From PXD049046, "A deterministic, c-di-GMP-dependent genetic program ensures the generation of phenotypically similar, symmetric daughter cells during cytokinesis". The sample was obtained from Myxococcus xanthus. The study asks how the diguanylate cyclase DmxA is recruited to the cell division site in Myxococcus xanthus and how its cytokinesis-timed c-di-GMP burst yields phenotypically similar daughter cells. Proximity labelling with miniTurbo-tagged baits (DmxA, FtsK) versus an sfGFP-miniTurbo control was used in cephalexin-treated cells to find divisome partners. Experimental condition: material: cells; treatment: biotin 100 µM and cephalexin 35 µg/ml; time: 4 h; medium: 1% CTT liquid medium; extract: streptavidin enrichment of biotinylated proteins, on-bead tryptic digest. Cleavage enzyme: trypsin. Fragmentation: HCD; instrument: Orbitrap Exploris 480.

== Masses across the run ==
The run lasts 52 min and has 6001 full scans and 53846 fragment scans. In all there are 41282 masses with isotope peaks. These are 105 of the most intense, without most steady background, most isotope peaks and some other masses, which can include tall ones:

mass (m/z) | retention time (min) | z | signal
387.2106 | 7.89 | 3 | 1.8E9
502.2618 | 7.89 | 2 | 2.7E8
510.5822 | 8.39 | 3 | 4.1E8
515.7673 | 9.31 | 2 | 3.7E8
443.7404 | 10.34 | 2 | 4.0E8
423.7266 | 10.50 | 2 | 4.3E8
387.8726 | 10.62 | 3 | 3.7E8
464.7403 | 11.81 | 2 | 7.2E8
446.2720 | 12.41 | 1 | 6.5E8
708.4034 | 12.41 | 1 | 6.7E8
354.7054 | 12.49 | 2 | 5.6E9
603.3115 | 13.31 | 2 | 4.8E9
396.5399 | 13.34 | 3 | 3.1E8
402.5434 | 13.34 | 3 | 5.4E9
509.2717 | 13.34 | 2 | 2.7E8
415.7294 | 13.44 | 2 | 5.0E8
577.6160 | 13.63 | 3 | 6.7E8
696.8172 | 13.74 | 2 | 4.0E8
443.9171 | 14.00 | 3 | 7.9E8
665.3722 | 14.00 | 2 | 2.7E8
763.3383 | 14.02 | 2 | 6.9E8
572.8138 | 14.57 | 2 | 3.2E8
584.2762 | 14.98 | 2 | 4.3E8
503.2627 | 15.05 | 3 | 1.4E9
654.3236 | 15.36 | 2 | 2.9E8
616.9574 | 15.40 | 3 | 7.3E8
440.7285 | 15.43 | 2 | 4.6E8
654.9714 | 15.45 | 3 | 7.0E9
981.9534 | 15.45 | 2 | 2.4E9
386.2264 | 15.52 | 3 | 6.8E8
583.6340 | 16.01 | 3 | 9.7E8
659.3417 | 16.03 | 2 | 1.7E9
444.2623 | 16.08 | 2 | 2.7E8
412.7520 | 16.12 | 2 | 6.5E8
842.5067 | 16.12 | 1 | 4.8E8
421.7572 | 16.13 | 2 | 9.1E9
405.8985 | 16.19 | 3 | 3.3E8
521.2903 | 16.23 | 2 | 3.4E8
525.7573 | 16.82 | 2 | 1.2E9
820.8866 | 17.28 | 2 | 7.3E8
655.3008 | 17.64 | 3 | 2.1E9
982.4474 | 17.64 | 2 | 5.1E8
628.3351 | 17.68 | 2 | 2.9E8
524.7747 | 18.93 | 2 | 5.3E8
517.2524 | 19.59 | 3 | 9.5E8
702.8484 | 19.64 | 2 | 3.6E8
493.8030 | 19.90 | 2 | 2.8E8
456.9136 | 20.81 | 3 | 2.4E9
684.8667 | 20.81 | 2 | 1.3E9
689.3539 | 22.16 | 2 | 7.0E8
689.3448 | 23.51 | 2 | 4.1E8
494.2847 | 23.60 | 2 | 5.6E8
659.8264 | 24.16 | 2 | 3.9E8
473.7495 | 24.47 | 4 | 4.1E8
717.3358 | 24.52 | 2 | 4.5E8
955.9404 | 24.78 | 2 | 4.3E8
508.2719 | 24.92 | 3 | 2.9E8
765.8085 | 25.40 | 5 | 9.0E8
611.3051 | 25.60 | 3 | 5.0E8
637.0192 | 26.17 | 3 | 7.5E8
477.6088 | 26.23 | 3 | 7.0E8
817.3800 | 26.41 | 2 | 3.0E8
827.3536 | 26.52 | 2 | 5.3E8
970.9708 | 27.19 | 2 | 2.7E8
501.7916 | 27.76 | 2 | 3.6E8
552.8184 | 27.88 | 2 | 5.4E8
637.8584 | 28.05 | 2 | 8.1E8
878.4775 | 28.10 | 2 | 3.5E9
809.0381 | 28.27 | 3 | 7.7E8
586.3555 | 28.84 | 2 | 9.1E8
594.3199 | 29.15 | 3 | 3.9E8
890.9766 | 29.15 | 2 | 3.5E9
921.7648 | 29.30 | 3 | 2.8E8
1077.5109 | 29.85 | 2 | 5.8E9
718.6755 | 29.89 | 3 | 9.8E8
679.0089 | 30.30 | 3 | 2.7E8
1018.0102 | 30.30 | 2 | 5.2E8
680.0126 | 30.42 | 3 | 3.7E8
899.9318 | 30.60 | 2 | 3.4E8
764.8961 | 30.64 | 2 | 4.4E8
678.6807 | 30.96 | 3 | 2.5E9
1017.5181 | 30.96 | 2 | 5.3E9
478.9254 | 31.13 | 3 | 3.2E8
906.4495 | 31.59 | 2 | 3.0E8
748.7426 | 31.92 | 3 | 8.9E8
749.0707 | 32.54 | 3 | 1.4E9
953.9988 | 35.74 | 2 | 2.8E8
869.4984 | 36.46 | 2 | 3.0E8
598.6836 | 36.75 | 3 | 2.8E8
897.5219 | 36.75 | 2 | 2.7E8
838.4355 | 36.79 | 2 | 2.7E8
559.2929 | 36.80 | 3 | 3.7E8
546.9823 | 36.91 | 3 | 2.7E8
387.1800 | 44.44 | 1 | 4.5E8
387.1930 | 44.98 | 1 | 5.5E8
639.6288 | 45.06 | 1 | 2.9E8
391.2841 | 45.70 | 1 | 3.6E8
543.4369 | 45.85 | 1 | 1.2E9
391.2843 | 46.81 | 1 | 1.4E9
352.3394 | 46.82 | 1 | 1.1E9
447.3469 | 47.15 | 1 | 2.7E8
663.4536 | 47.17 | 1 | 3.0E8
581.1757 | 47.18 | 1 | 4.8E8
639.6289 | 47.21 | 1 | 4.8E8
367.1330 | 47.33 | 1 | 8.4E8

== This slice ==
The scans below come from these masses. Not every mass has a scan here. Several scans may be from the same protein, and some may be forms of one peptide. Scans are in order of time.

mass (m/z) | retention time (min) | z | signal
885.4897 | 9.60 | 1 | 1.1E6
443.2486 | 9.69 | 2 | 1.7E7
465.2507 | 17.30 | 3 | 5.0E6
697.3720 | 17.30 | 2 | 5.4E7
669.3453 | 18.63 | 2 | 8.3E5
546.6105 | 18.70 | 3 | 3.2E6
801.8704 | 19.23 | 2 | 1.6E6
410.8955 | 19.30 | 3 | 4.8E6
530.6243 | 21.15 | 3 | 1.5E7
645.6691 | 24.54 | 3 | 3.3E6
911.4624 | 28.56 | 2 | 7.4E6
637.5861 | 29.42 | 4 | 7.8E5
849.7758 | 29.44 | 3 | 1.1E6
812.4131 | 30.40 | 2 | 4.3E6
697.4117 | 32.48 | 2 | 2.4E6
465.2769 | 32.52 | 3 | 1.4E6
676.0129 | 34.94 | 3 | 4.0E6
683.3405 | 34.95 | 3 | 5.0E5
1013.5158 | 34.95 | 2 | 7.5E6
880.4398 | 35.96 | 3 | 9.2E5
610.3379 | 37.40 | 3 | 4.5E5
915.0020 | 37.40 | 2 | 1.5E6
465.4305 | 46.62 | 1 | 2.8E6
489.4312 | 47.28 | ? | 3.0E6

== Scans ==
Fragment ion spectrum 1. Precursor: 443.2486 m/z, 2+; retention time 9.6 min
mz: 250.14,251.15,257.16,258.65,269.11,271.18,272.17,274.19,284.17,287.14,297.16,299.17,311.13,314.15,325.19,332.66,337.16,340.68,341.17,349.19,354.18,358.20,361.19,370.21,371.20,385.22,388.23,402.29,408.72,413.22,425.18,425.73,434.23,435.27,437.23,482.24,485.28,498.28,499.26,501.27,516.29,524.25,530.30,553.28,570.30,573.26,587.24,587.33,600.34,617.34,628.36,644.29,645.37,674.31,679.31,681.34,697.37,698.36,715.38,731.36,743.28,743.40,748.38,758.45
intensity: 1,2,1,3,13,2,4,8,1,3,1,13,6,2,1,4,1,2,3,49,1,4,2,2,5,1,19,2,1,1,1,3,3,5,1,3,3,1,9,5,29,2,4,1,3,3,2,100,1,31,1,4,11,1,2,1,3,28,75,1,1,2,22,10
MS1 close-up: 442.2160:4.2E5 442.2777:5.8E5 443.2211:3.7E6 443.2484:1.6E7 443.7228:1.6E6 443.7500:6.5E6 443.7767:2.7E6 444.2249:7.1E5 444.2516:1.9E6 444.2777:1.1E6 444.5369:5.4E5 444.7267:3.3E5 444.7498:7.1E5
Possible peptides:
* GLQAQNVR (very strong)
Source protein: Cold-shock protein (BHS09_16380, A0A4Y6BV86)
Peak assignments:
  250.14 y4-NH3++
  257.16 y2-NH3
  258.65 y4++
  271.18 a3
  274.19 y2
  299.17 b3
  314.15 int. AQN
  358.20 y6++
  370.21 b4
  371.20 y3-NH3
  388.23 y3
  413.22 int. AQNV
  498.28 y4-H2O
  499.26 y4-NH3
  516.29 y4
  570.30 y5-NH3
  587.33 y5
  698.36 y6-NH3
  715.38 y6

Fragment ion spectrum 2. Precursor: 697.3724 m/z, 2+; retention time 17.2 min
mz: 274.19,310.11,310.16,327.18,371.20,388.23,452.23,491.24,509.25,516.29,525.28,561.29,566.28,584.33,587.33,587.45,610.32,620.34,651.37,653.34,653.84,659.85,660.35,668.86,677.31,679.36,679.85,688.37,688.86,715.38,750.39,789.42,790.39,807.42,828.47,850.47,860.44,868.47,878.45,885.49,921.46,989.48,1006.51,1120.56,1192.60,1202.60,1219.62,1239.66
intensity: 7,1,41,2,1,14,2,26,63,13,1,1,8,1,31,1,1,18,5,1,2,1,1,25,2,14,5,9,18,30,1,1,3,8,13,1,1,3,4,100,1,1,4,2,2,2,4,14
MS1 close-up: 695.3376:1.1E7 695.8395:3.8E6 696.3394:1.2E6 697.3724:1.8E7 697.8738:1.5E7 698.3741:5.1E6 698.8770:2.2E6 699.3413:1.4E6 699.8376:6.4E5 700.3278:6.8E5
Against scan 1, this peptide measures about 508.25 Da heavier. The peaks in common include that scan's y2, y3, y4, y5 and y6. Moved by the same mass: scan 1's b3 to 807.42 (b6 here), b4 to 878.45 (b7 here).
Possible peptides:
* GPK[Biotin]GLQAQNVR (strong)
Source protein: Cold-shock protein (BHS09_16380, A0A4Y6BV86)
Peak assignments:
  274.19 y2
  371.20 y3-NH3
  388.23 y3
  452.23 int. PK[Biotin]
  491.24 b3-H2O
  509.25 b3
  516.29 y4
  525.28 int. K[Biotin]GL
  566.28 b4
  587.33 y5
  610.32 b10++
  620.34 y9++
  651.37 a5
  653.34 int. K[Biotin]GLQ
  660.35 y10-NH3++
  668.86 y10++
  679.36 b5
  688.37 parent-H2O++
  688.86 parent-NH3++
  715.38 y6
  750.39 int. PK[Biotin]GLQ
  790.39 b6-NH3
  807.42 b6
  828.47 y7
  860.44 b7-H2O
  868.47 y8-NH3
  878.45 b7
  885.49 y8
  989.48 b8-NH3
  1006.51 b8
  1120.56 b9
  1202.60 b10-NH3
  1219.62 b10
  1239.66 y9

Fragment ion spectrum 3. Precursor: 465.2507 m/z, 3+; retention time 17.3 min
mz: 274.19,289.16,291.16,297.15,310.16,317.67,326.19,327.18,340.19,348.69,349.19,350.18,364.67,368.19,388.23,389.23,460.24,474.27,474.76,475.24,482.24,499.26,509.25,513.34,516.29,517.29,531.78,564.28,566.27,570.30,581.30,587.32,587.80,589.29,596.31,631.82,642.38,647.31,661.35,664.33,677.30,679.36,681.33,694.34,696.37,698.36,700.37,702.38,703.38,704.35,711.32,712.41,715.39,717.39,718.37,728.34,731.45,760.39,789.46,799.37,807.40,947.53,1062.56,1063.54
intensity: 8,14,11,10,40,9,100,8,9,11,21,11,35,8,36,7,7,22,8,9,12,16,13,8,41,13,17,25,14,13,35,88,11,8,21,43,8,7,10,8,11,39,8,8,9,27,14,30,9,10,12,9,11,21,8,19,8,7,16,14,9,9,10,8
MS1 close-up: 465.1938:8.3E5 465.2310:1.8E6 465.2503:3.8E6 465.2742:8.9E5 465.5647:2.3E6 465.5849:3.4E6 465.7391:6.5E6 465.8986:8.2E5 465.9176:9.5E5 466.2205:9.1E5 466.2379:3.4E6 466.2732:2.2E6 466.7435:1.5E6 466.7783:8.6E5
The same neutral mass as scan 2, in a different charge state and at about the same time. Recurring here: that scan's b3, b4, b5, y2, y3, y4, y5 and y6.
Possible peptides:
* GPK[Biotin]GLQAQNVR (strong)
Source protein: Cold-shock protein (BHS09_16380, A0A4Y6BV86)
Peak assignments:
  274.19 y2
  340.19 b5++
  388.23 y3
  499.26 y4-NH3
  509.25 b3
  516.29 y4
  566.27 b4
  570.30 y5-NH3
  587.32 y5
  661.35 b5-H2O
  679.36 b5
  698.36 y6-NH3
  715.39 y6

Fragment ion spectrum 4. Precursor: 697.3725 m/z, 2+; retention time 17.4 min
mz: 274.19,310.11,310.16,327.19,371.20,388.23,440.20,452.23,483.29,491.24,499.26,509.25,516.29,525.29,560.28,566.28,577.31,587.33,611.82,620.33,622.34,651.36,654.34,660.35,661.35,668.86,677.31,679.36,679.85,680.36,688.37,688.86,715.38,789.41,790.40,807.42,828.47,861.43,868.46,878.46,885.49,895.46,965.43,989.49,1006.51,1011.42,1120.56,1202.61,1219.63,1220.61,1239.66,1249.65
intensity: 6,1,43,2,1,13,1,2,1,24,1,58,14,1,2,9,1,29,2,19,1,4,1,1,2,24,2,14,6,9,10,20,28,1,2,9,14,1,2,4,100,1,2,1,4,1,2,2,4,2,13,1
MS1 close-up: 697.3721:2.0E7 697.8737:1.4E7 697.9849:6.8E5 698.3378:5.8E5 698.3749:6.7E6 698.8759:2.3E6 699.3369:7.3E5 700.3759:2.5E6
The same neutral mass as scan 3, at another charge and at about the same time. Recurring here: scan 3's b3, b4, b5, y2, y3, y4, y5 and y6.
Possible peptides:
* GPK[Biotin]GLQAQNVR (strong)
Source protein: Cold-shock protein (BHS09_16380, A0A4Y6BV86)
Peak assignments:
  274.19 y2
  371.20 y3-NH3
  388.23 y3
  452.23 int. PK[Biotin]
  491.24 b3-H2O
  499.26 y4-NH3
  509.25 b3
  516.29 y4
  525.29 int. K[Biotin]GL
  566.28 b4
  587.33 y5
  611.82 y9-NH3++
  620.33 y9++
  622.34 int. PK[Biotin]GL
  651.36 a5
  660.35 y10-NH3++
  661.35 b5-H2O
  668.86 y10++
  679.36 b5
  688.37 parent-H2O++
  688.86 parent-NH3++
  715.38 y6
  789.41 b6-H2O
  790.40 b6-NH3
  807.42 b6
  828.47 y7
  861.43 b7-NH3
  868.46 y8-NH3
  878.46 b7
  885.49 y8
  989.49 b8-NH3
  1006.51 b8
  1120.56 b9
  1202.61 b10-NH3
  1219.63 b10
  1239.66 y9

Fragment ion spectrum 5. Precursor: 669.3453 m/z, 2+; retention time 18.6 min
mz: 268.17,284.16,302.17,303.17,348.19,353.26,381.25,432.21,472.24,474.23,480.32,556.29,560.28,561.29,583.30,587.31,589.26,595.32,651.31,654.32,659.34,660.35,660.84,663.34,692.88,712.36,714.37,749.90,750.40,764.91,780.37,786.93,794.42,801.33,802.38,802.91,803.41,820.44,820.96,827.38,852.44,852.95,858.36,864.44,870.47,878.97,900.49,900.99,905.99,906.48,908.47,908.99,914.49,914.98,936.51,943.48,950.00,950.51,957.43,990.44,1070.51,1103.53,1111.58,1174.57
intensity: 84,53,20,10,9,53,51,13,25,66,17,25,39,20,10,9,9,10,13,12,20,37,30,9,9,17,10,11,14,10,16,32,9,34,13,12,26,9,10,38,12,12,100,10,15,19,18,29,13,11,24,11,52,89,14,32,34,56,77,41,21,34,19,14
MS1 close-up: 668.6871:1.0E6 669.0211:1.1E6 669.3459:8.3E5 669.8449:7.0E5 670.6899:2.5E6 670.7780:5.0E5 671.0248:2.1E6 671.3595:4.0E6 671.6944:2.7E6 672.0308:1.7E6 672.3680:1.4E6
Possible peptides:
* PGLIVGPDDPSDR (strong)
Source protein: NAD dependent epimerase/dehydratase family (MXAN_0533, Q1DEX1)
Peak assignments:
  268.17 b3
  353.26 a4
  381.25 b4
  474.23 y4
  480.32 b5
  583.30 y11-H2O++
  589.26 y5
  801.33 y7
  858.36 y8
  864.44 b9
  943.48 b10-H2O
  957.43 y9
  1070.51 y10

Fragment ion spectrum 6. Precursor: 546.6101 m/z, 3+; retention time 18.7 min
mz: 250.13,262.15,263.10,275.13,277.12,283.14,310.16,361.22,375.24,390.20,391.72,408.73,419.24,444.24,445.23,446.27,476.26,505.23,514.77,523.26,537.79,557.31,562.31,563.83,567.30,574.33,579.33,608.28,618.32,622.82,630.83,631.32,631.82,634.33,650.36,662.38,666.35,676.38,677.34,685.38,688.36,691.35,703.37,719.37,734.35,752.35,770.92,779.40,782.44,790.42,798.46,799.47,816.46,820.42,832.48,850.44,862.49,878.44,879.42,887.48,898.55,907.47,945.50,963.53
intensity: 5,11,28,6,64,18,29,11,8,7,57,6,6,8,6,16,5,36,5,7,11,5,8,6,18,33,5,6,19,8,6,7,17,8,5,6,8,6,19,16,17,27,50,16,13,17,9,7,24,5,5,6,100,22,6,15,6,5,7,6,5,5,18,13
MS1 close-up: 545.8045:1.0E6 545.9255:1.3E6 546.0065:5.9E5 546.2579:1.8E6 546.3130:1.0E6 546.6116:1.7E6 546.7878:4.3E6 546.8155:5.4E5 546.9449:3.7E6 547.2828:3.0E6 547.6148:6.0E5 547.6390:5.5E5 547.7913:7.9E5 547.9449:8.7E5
Possible peptides:
* DFLEANKTTLGSDAR (very strong)
Source protein: NAD dependent epimerase/dehydratase family (MXAN_0533, Q1DEX1)
Peak assignments:
  263.10 b2
  505.23 b4
  523.26 y10-NH3++
  567.30 b10++
  618.32 y6
  622.82 y12-H2O++
  631.82 y12++
  688.36 y13++
  719.37 y7
  820.42 y8
Another precursor seems to contribute: FELEQATVR (2+), giving b2 277.12, y3 375.24, b3 390.20, y4 446.27, y5 574.33, y6 703.37, y7 816.46, y8 945.50

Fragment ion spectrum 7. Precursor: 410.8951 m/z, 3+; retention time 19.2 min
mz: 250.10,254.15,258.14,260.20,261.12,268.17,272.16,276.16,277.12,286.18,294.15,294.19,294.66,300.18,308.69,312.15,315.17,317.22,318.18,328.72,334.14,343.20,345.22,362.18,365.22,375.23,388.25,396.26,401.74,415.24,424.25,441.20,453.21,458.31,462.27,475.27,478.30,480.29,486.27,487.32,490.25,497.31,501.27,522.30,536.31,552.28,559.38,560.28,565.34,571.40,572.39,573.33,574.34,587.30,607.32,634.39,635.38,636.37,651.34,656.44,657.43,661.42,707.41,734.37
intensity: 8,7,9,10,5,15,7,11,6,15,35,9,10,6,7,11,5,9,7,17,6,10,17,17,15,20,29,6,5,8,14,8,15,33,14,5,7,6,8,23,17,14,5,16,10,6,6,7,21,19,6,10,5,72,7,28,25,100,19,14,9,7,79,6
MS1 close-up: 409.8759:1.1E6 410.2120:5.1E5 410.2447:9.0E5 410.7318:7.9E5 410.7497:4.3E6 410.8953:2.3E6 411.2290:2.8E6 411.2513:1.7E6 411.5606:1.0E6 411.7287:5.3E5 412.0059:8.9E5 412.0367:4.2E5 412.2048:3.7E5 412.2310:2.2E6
Possible peptides:
* TKPGLFPDVEK (very strong)
Source protein: NAD dependent epimerase/dehydratase family (MXAN_0533, Q1DEX1)
Peak assignments:
  258.14 y2-H2O
  375.23 y3
  480.29 b5-NH3
  490.25 y4
  497.31 b5
  501.27 y9++
  587.30 y5
  734.37 y6
Another precursor seems to contribute: LAASIAFK (2+), giving b4 343.20, y3 365.22, y4 478.30, y5 565.34, y6 636.37, y7 707.41

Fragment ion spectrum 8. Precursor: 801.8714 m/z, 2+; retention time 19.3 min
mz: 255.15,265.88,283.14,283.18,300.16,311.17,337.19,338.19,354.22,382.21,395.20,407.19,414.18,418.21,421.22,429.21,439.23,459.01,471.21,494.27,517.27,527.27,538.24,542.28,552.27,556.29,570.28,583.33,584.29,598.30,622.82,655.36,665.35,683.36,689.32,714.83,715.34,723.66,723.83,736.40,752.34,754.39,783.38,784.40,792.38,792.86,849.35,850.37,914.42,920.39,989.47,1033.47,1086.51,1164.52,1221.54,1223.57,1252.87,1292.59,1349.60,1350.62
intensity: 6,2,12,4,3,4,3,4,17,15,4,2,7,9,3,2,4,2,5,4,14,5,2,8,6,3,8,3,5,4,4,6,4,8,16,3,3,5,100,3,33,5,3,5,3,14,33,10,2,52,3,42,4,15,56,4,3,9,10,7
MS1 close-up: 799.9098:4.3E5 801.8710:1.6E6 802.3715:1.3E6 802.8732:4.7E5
Possible peptides:
* VGPGAGMLAC[Carbamidomethyl]GDVGEGR (very strong)
Source protein: Coenzyme A biosynthesis bifunctional protein CoaBC (coaBC, Q1D455)
Peak assignments:
  283.14 int. GPGA
  283.18 a4
  311.17 b4
  354.22 a5
  382.21 b5
  418.21 y4
  421.22 b6-H2O
  439.23 b6
  517.27 y5
  527.27 int. PGAGML
  552.27 b7-H2O
  570.28 b7
  655.36 a8
  665.35 b8-H2O
  683.36 b8
  689.32 y7
  714.83 y15-H2O++
  723.83 y15++
  752.34 y16++
  754.39 b9
  792.86 parent-H2O++
  849.35 y8
  914.42 b10
  920.39 y9
  1033.47 y10
  1164.52 y11
  1221.54 y12
  1292.59 y13
  1349.60 y14

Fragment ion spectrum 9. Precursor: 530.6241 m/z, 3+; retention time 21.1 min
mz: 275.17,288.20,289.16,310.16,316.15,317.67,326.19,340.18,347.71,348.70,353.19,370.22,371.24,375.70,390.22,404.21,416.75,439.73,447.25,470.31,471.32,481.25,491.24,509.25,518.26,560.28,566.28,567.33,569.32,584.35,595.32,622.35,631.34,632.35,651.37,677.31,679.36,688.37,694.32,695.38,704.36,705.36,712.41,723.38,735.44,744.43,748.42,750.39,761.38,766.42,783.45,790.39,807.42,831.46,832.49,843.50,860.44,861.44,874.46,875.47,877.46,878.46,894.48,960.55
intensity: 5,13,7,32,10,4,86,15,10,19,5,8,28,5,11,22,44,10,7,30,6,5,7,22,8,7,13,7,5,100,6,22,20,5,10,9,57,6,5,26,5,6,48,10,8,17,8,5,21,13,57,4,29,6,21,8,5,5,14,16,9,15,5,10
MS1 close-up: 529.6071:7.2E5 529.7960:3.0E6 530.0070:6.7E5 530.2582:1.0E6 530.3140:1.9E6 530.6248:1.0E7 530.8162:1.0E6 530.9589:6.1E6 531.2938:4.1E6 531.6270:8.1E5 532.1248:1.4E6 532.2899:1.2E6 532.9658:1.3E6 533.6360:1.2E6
Against scan 4, this peptide measures about 196.12 Da heavier. Recurring here: scan 4's b3, b4, b5, b6 and b7. Shifted by that mass: that scan's y2 to 470.31 (y4 here), y3 to 584.35 (y5 here), y4 to 712.41 (y6 here), y5 to 783.45 (y7 here).
Possible peptides:
* GPK[Biotin]GLQAQNVRPV (moderate)
Source protein: Cold-shock protein (BHS09_16380, A0A4Y6BV86), if the peptide is right
Peak assignments:
  340.18 b5++
  370.22 int. NVR
  371.24 y3
  404.21 b6++
  439.73 b7++
  470.31 y4
  491.24 b3-H2O
  509.25 b3
  566.28 b4
  584.35 y5
  651.37 a5
  679.36 b5
  688.37 b11++
  695.38 y6-NH3
  712.41 y6
  766.42 y7-NH3
  783.45 y7
  790.39 b6-NH3
  807.42 b6
  861.44 b7-NH3
  878.46 b7
  894.48 y8-NH3

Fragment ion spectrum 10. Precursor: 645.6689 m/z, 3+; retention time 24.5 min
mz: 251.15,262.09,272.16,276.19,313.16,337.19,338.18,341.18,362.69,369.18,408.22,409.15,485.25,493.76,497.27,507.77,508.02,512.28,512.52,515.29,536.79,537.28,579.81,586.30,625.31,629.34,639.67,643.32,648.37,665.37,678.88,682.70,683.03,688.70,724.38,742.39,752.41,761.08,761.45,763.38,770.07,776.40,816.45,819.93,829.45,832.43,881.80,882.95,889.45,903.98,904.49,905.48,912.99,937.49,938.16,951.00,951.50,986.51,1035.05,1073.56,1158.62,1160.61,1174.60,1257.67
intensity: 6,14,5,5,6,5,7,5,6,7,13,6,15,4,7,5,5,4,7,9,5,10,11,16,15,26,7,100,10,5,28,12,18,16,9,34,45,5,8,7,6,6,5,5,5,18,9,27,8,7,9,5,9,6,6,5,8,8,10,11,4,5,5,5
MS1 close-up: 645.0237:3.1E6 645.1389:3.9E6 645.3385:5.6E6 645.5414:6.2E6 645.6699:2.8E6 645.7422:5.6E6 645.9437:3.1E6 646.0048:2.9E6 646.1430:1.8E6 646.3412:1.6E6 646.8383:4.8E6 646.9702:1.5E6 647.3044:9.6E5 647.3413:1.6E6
Possible peptides:
* GITC[Carbamidomethyl]FVVEGRPEGLSVSK (strong)
Source protein: Acyl-CoA dehydrogenase (BHS09_29615, A0AAE6G4U7)
Peak assignments:
  272.16 b3
  515.29 y10++
  579.81 y11++
  629.34 y12++
  639.67 parent-H2O+++
  678.88 y13++
  752.41 y14++
  816.45 y8
  832.43 y15++
  882.95 y16++
  1257.67 y12

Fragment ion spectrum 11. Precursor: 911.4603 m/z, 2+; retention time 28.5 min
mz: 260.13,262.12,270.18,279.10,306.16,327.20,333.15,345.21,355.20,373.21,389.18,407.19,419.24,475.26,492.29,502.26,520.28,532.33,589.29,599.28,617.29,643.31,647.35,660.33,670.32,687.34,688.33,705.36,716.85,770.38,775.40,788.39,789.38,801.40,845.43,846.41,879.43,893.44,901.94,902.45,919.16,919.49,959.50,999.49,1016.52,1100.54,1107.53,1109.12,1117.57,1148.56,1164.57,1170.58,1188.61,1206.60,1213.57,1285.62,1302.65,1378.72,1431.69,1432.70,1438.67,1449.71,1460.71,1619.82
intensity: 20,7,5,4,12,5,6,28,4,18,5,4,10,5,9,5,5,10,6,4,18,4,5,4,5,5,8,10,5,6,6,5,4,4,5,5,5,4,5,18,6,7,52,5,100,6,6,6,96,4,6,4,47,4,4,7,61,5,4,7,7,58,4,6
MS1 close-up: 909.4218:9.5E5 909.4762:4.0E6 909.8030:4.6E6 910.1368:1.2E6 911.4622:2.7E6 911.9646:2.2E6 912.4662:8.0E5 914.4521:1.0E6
Possible peptides:
* TTGIFNATGPSQDLLMR (very strong)
Source protein: NAD dependent epimerase/dehydratase family (MXAN_0533, Q1DEX1)
Peak assignments:
  260.13 b3
  262.12 int. FN
  306.16 y2
  333.15 int. FNA
  345.21 a4
  355.20 b4-H2O
  373.21 b4
  419.24 y3
  502.26 b5-H2O
  520.28 b5
  532.33 y4
  617.29 b6-NH3
  643.31 y12-NH3++
  647.35 y5
  688.33 b7-NH3
  705.36 b7
  716.85 y13-NH3++
  788.39 b8-H2O
  789.38 b8-NH3
  846.41 b9-NH3
  902.45 parent-H2O++
  959.50 y8
  999.49 y9-NH3
  1016.52 y9
  1100.54 y10-NH3
  1117.57 y10
  1188.61 y11
  1285.62 y12-NH3
  1302.65 y12
  1432.70 y13-NH3
  1449.71 y13
  1619.82 y15

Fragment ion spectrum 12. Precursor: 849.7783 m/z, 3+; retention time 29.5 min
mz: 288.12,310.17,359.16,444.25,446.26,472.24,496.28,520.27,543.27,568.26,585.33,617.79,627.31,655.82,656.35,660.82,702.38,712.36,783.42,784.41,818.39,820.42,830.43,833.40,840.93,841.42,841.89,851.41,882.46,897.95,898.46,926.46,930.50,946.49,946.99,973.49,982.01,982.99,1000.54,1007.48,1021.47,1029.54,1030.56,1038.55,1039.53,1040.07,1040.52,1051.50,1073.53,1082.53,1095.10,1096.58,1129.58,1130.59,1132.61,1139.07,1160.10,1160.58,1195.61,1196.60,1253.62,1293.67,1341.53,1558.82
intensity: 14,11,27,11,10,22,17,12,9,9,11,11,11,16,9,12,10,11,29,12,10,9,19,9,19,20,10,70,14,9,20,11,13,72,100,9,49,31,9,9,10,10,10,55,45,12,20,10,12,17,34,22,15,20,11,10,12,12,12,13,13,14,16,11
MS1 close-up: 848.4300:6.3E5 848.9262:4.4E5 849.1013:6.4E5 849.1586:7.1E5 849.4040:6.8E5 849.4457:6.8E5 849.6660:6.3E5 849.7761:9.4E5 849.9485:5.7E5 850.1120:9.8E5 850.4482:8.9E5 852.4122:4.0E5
Possible peptides:
* ASAELLAPHVQHYTFVSSISVYK (very strong)
Source protein: NAD dependent epimerase/dehydratase family (MXAN_0533, Q1DEX1)
Peak assignments:
  288.12 int. SAE
  310.17 y2
  359.16 b4
  444.25 a5
  472.24 b5
  496.28 y4
  585.33 b6
  783.42 y7
  820.42 y14-H2O++
  897.95 y15++
  926.46 b17++
  946.49 y16++
  946.99 y16++ iso1
  973.49 y17-NH3++
  982.01 y17++
  1029.54 y18-H2O++
  1038.55 y18++
  1095.10 y19++
  1130.59 y10
  1293.67 y11

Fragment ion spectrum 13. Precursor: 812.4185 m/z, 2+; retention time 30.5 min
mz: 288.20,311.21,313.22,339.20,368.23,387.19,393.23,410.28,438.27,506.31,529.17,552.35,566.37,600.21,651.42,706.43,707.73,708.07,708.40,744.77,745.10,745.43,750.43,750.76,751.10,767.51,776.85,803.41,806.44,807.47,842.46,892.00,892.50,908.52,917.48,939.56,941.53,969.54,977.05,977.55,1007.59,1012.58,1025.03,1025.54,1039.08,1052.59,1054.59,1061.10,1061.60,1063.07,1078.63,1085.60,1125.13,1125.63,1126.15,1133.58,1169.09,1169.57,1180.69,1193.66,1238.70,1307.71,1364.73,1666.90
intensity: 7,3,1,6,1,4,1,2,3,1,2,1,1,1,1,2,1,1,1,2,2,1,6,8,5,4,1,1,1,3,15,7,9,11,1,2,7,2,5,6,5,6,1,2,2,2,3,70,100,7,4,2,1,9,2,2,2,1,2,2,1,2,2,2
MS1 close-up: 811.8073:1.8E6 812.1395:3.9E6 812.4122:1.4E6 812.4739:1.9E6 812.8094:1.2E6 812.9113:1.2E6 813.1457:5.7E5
Possible peptides:
* AGMGNDAVTTSLLAFR (strong)
Source protein: Coenzyme A biosynthesis bifunctional protein CoaBC (coaBC, Q1D455)
Peak assignments:
  393.23 y3
  506.31 y4
  529.17 b6-NH3
  600.21 b7-NH3
  706.43 y6
  803.41 parent-H2O++
  807.47 y7
  908.52 y8
  1007.59 y9
  1061.60 y10-NH3
  1078.63 y10
  1193.66 y11
  1307.71 y12
  1364.73 y13

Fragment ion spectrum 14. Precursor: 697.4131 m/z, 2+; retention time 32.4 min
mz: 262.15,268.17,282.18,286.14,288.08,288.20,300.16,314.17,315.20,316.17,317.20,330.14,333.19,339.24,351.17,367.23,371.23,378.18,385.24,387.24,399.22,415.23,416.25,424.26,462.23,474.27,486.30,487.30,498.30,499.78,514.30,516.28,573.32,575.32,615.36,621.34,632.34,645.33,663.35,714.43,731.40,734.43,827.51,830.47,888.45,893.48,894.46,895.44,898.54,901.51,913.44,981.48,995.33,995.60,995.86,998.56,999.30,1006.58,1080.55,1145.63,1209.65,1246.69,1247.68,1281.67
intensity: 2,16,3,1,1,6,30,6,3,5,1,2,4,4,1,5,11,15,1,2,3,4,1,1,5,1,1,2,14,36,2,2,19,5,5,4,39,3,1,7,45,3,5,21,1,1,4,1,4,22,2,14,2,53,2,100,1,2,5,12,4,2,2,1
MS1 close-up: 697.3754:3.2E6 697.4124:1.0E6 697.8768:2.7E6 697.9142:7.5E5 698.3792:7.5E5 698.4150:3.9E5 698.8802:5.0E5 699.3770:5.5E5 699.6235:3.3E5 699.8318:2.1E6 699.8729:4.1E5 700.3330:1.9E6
Possible peptides:
* LADVPAIVQAVAAR (very strong)
Source protein: Coenzyme A biosynthesis bifunctional protein CoaBC (coaBC, Q1D455)
Peak assignments:
  268.17 int. VPA
  282.18 int. PAI
  286.14 int. ADV
  300.16 b3
  371.23 a4
  399.22 b4
  487.30 y5
  498.30 y10++
  615.36 y6
  714.43 y7
  827.51 y8
  898.54 y9
  995.60 y10
Another precursor seems to contribute: FTFPAVVGLEASR (2+), giving y2 262.15, y3 333.19, y4 462.23, y5 575.32, y6 632.34, b6 663.35, y7 731.40, y8 830.47, y9 901.51, y10 998.56, y11 1145.63

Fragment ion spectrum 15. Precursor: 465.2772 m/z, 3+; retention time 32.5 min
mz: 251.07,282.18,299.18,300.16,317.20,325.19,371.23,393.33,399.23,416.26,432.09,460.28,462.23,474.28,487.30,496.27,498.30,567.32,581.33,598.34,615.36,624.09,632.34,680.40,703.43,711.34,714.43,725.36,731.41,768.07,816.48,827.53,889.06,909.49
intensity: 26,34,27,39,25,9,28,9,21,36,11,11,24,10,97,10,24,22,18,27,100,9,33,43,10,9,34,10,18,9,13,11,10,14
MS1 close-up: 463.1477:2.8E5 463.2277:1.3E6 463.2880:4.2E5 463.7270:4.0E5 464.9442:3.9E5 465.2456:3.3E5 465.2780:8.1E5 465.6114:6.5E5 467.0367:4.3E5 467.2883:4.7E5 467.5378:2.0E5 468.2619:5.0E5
Same neutral mass as scan 14, at another charge and at about the same time. Shared peaks include that scan's b3, b4, y5, y6, y7 and y10++.
Possible peptides:
* LADVPAIVQAVAAR (very strong)
Source protein: Coenzyme A biosynthesis bifunctional protein CoaBC (coaBC, Q1D455)
Peak assignments:
  282.18 int. PAI
  300.16 b3
  317.20 y3
  371.23 a4
  399.23 b4
  416.26 y4
  487.30 y5
  496.27 b5
  498.30 y10++
  567.32 b6
  598.34 y6-NH3
  615.36 y6
  680.40 b7
  714.43 y7

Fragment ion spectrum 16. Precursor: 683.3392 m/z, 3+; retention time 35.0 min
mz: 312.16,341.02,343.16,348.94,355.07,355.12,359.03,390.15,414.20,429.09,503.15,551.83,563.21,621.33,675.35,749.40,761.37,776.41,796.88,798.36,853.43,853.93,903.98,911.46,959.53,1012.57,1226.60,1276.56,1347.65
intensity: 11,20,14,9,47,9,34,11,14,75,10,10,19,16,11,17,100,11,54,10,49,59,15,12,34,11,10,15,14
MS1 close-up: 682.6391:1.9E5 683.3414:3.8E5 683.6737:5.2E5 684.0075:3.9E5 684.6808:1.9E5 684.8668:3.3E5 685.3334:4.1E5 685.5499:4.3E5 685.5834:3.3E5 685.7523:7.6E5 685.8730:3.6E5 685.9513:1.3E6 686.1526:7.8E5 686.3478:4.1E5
Possible peptides:
* GGEVLAPGDGVDPLQFIDAR with a sodium ion in place of a proton (+21.982 Da) (unlocalised) (weak)
Source protein: NAD dependent epimerase/dehydratase family (MXAN_0533, Q1DEX1), if the peptide is right
Peak assignments:
  312.16 int. VDP
  343.16 b4
  563.21 int. PGD[Cation:Na]GVD
  621.33 y5
  749.40 y6
  761.37 y14++
  796.88 y15++
  853.43 y16++
  853.93 y16++ iso1
  959.53 y8

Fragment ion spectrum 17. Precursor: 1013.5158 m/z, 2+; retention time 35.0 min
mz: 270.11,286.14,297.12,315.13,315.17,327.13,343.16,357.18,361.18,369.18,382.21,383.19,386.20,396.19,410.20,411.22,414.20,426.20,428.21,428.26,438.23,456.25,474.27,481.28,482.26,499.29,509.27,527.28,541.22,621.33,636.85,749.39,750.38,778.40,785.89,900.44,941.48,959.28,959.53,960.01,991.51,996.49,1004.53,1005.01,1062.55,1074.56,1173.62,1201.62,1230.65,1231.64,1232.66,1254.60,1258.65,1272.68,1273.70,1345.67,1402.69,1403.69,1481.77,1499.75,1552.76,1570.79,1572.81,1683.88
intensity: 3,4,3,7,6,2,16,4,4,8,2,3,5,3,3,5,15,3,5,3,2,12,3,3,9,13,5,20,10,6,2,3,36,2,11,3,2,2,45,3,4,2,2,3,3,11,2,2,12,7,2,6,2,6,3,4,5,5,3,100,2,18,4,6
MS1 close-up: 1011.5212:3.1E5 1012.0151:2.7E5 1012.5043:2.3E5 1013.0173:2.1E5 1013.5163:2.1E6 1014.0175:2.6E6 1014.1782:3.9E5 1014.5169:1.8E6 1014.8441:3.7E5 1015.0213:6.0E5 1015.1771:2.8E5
Possible peptides:
* GGEVLAPGDGVDPLQFIDAR (very strong)
Source protein: NAD dependent epimerase/dehydratase family (MXAN_0533, Q1DEX1)
Peak assignments:
  270.11 int. PGD
  286.14 int. GEV
  327.13 int. PGDG
  343.16 b4
  361.18 y3
  369.18 int. GVDP
  426.20 int. PGDGV
  438.23 b5-H2O
  456.25 b5
  474.27 y4
  499.29 a6
  509.27 b6-H2O
  527.28 b6
  541.22 int. PGDGVD
  621.33 y5
  749.39 y6
  750.38 y14++
  785.89 y15++
  959.53 y8
  1005.01 parent-NH3++
  1074.56 y9
  1173.62 y10
  1230.65 y11
  1345.67 y12
  1402.69 y13
  1403.69 y13 iso1
  1499.75 y14
  1552.76 b16
  1570.79 y15
  1683.88 y16

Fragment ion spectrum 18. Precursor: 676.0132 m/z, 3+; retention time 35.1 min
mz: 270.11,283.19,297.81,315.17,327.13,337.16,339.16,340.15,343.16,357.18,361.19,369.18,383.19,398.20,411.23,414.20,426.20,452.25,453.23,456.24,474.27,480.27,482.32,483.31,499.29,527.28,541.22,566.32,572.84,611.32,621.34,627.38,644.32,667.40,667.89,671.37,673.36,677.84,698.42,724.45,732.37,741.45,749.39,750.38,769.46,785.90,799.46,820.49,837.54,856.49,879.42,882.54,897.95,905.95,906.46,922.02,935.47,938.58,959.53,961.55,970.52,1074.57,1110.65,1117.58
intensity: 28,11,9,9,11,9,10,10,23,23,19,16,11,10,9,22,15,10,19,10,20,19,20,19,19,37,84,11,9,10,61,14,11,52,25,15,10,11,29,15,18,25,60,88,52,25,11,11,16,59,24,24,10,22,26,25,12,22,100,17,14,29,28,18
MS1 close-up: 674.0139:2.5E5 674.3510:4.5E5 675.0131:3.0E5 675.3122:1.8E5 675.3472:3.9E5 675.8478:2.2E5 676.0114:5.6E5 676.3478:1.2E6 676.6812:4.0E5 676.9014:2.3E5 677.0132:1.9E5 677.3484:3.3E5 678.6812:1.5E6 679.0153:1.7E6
Same neutral mass as scan 17, in a different charge state and at about the same time. The peaks in common include scan 17's y3, y4, y5, y6, y8, y9, y14++ and y15++.
Possible peptides:
* GGEVLAPGDGVDPLQFIDAR (strong)
Source protein: NAD dependent epimerase/dehydratase family (MXAN_0533, Q1DEX1)
Peak assignments:
  270.11 int. PGD
  315.17 a4
  327.13 int. PGDG
  343.16 b4
  361.19 y3
  369.18 int. GVDP
  426.20 int. PGDGV
  456.24 b5
  474.27 y4
  480.27 y8++
  499.29 a6
  527.28 b6
  541.22 int. PGDGVD
  621.34 y5
  732.37 y6-NH3
  749.39 y6
  750.38 y14++
  785.90 y15++
  959.53 y8
  1074.57 y9

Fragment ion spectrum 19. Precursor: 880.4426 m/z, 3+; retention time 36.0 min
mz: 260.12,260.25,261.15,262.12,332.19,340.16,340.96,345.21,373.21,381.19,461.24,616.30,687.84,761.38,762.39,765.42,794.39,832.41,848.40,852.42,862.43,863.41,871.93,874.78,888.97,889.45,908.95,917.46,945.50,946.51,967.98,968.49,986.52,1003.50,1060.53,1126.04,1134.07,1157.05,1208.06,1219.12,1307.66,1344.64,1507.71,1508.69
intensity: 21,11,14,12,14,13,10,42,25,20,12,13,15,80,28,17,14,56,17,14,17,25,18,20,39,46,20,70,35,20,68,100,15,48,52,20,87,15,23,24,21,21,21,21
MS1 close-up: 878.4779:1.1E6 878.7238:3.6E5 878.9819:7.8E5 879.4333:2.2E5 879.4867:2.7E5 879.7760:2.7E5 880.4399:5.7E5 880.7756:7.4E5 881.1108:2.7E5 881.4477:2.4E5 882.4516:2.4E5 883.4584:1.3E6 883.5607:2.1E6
Possible peptides:
* TTGIFNATGPSQDLLMRDFLEANK (strong)
Source protein: NAD dependent epimerase/dehydratase family (MXAN_0533, Q1DEX1)
Peak assignments:
  260.12 b3
  261.15 y2
  262.12 int. FN
  332.19 y3
  345.21 a4
  373.21 b4
  461.24 y4
  616.30 b6-H2O
  863.41 b9
  874.78 parent-NH3+++
  888.97 y15++
  908.95 y16-NH3++
  917.46 y16++
  967.98 y17++
  968.49 y17++ iso1
  1003.50 y18++
  1060.53 y19++
  1134.07 y20++
  1219.12 y22++

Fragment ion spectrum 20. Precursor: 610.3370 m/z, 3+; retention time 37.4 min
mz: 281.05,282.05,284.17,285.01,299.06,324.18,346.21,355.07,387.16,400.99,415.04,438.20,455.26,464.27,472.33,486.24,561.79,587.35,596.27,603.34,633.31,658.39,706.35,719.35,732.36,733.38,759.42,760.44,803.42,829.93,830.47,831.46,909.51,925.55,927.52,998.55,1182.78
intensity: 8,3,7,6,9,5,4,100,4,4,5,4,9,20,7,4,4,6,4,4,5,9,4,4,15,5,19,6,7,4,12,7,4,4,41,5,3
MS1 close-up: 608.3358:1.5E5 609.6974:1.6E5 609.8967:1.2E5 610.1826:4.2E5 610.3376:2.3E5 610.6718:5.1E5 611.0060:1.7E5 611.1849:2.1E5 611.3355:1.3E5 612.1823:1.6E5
Possible peptides:
* WAEVFVVAPATADLLAR (very strong)
Source protein: Coenzyme A biosynthesis bifunctional protein CoaBC (coaBC, Q1D455)
Peak assignments:
  346.21 int. VFV
  387.16 b3
  455.26 y9-H2O++
  464.27 y9++
  472.33 y4
  486.24 b4
  587.35 y5
  633.31 b5
  658.39 y6
  732.36 b6
  759.42 y7
  830.47 y8
  909.51 y9-H2O
  927.52 y9
  998.55 y10

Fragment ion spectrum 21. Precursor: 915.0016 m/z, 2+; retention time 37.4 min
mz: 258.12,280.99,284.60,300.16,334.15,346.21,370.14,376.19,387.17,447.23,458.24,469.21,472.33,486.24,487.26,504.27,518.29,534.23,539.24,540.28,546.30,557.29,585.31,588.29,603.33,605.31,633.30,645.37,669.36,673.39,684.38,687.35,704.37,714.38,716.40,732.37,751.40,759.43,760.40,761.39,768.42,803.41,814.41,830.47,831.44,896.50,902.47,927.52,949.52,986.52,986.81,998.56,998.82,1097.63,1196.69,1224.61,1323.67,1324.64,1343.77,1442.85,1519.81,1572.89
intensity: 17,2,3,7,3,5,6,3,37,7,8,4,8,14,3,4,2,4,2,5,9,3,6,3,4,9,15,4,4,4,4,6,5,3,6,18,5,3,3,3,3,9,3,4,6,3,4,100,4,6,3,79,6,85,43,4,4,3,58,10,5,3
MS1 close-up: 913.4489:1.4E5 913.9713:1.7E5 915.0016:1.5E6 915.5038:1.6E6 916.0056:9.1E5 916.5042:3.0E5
The same neutral mass as scan 20, in a different charge state and at about the same time. Shared peaks include scan 20's b4, b5, b6, y4, y7, y8, y9 and y10.
Possible peptides:
* WAEVFVVAPATADLLAR (very strong)
Source protein: Coenzyme A biosynthesis bifunctional protein CoaBC (coaBC, Q1D455)
Peak assignments:
  258.12 b2
  300.16 int. AEV
  346.21 int. VFV
  376.19 int. EVF
  387.17 b3
  447.23 int. AEVF
  458.24 a4
  472.33 y4
  486.24 b4
  633.30 b5
  732.37 b6
  759.43 y7
  830.47 y8
  831.44 b7
  902.47 b8
  927.52 y9
  998.56 y10
  1097.63 y11
  1196.69 y12
  1343.77 y13
  1442.85 y14

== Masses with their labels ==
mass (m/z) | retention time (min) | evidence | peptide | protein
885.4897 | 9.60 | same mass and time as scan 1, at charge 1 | GLQAQNVR | Cold-shock protein (A0A4Y6BV86)
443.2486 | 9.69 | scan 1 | GLQAQNVR | Cold-shock protein (A0A4Y6BV86)
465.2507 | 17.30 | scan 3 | GPK[Biotin]GLQAQNVR | Cold-shock protein (A0A4Y6BV86)
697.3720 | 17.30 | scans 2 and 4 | GPK[Biotin]GLQAQNVR | Cold-shock protein (A0A4Y6BV86)
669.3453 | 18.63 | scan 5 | PGLIVGPDDPSDR | NAD dependent epimerase/dehydratase family (Q1DEX1)
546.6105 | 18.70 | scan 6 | DFLEANKTTLGSDAR | NAD dependent epimerase/dehydratase family (Q1DEX1)
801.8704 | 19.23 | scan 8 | VGPGAGMLAC[Carbamidomethyl]GDVGEGR | coaBC
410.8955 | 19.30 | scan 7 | TKPGLFPDVEK | NAD dependent epimerase/dehydratase family (Q1DEX1)
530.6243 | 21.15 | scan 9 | GPK[Biotin]GLQAQNVRPV (uncertain) | Cold-shock protein (A0A4Y6BV86), if the peptide is right
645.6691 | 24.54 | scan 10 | GITC[Carbamidomethyl]FVVEGRPEGLSVSK | Acyl-CoA dehydrogenase (A0AAE6G4U7)
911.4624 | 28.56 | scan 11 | TTGIFNATGPSQDLLMR | NAD dependent epimerase/dehydratase family (Q1DEX1)
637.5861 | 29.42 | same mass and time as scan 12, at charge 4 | ASAELLAPHVQHYTFVSSISVYK | NAD dependent epimerase/dehydratase family (Q1DEX1)
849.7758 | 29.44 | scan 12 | ASAELLAPHVQHYTFVSSISVYK | NAD dependent epimerase/dehydratase family (Q1DEX1)
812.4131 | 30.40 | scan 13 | AGMGNDAVTTSLLAFR | coaBC
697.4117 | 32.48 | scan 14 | LADVPAIVQAVAAR | coaBC
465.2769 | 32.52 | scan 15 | LADVPAIVQAVAAR | coaBC
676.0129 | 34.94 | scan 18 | GGEVLAPGDGVDPLQFIDAR | NAD dependent epimerase/dehydratase family (Q1DEX1)
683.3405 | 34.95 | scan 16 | GGEVLAPGDGVDPLQFIDAR plus a sodium ion in place of a proton (+21.982 Da), site not determined (only a guess) | NAD dependent epimerase/dehydratase family (Q1DEX1), if the peptide is right
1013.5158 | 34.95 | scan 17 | GGEVLAPGDGVDPLQFIDAR | NAD dependent epimerase/dehydratase family (Q1DEX1)
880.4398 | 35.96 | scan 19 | TTGIFNATGPSQDLLMRDFLEANK | NAD dependent epimerase/dehydratase family (Q1DEX1)
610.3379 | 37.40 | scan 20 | WAEVFVVAPATADLLAR | coaBC
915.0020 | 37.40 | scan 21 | WAEVFVVAPATADLLAR | coaBC
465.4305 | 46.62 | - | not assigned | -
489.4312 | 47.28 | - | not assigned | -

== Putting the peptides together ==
- Scans 1, 2, 3 and 4: 2 peptides of Cold-shock protein (BHS09_16380, A0A4Y6BV86). These scans cover residues 55-65 of its 67 residues. Scan 9 may belong here too.
- Scans 5, 6, 7, 11, 12, 17, 18 and 19: 7 peptides of NAD dependent epimerase/dehydratase family (MXAN_0533, Q1DEX1). These scans cover residues 84-94, 131-153, 205-217, 228-247 and 261-292 of its 391 residues. Scan 16 may belong here too.
- Scans 8, 13, 14, 15, 20 and 21: 4 peptides of Coenzyme A biosynthesis bifunctional protein CoaBC (coaBC, Q1D455). These scans cover residues 84-100, 103-118 and 153-183 of its 406 residues.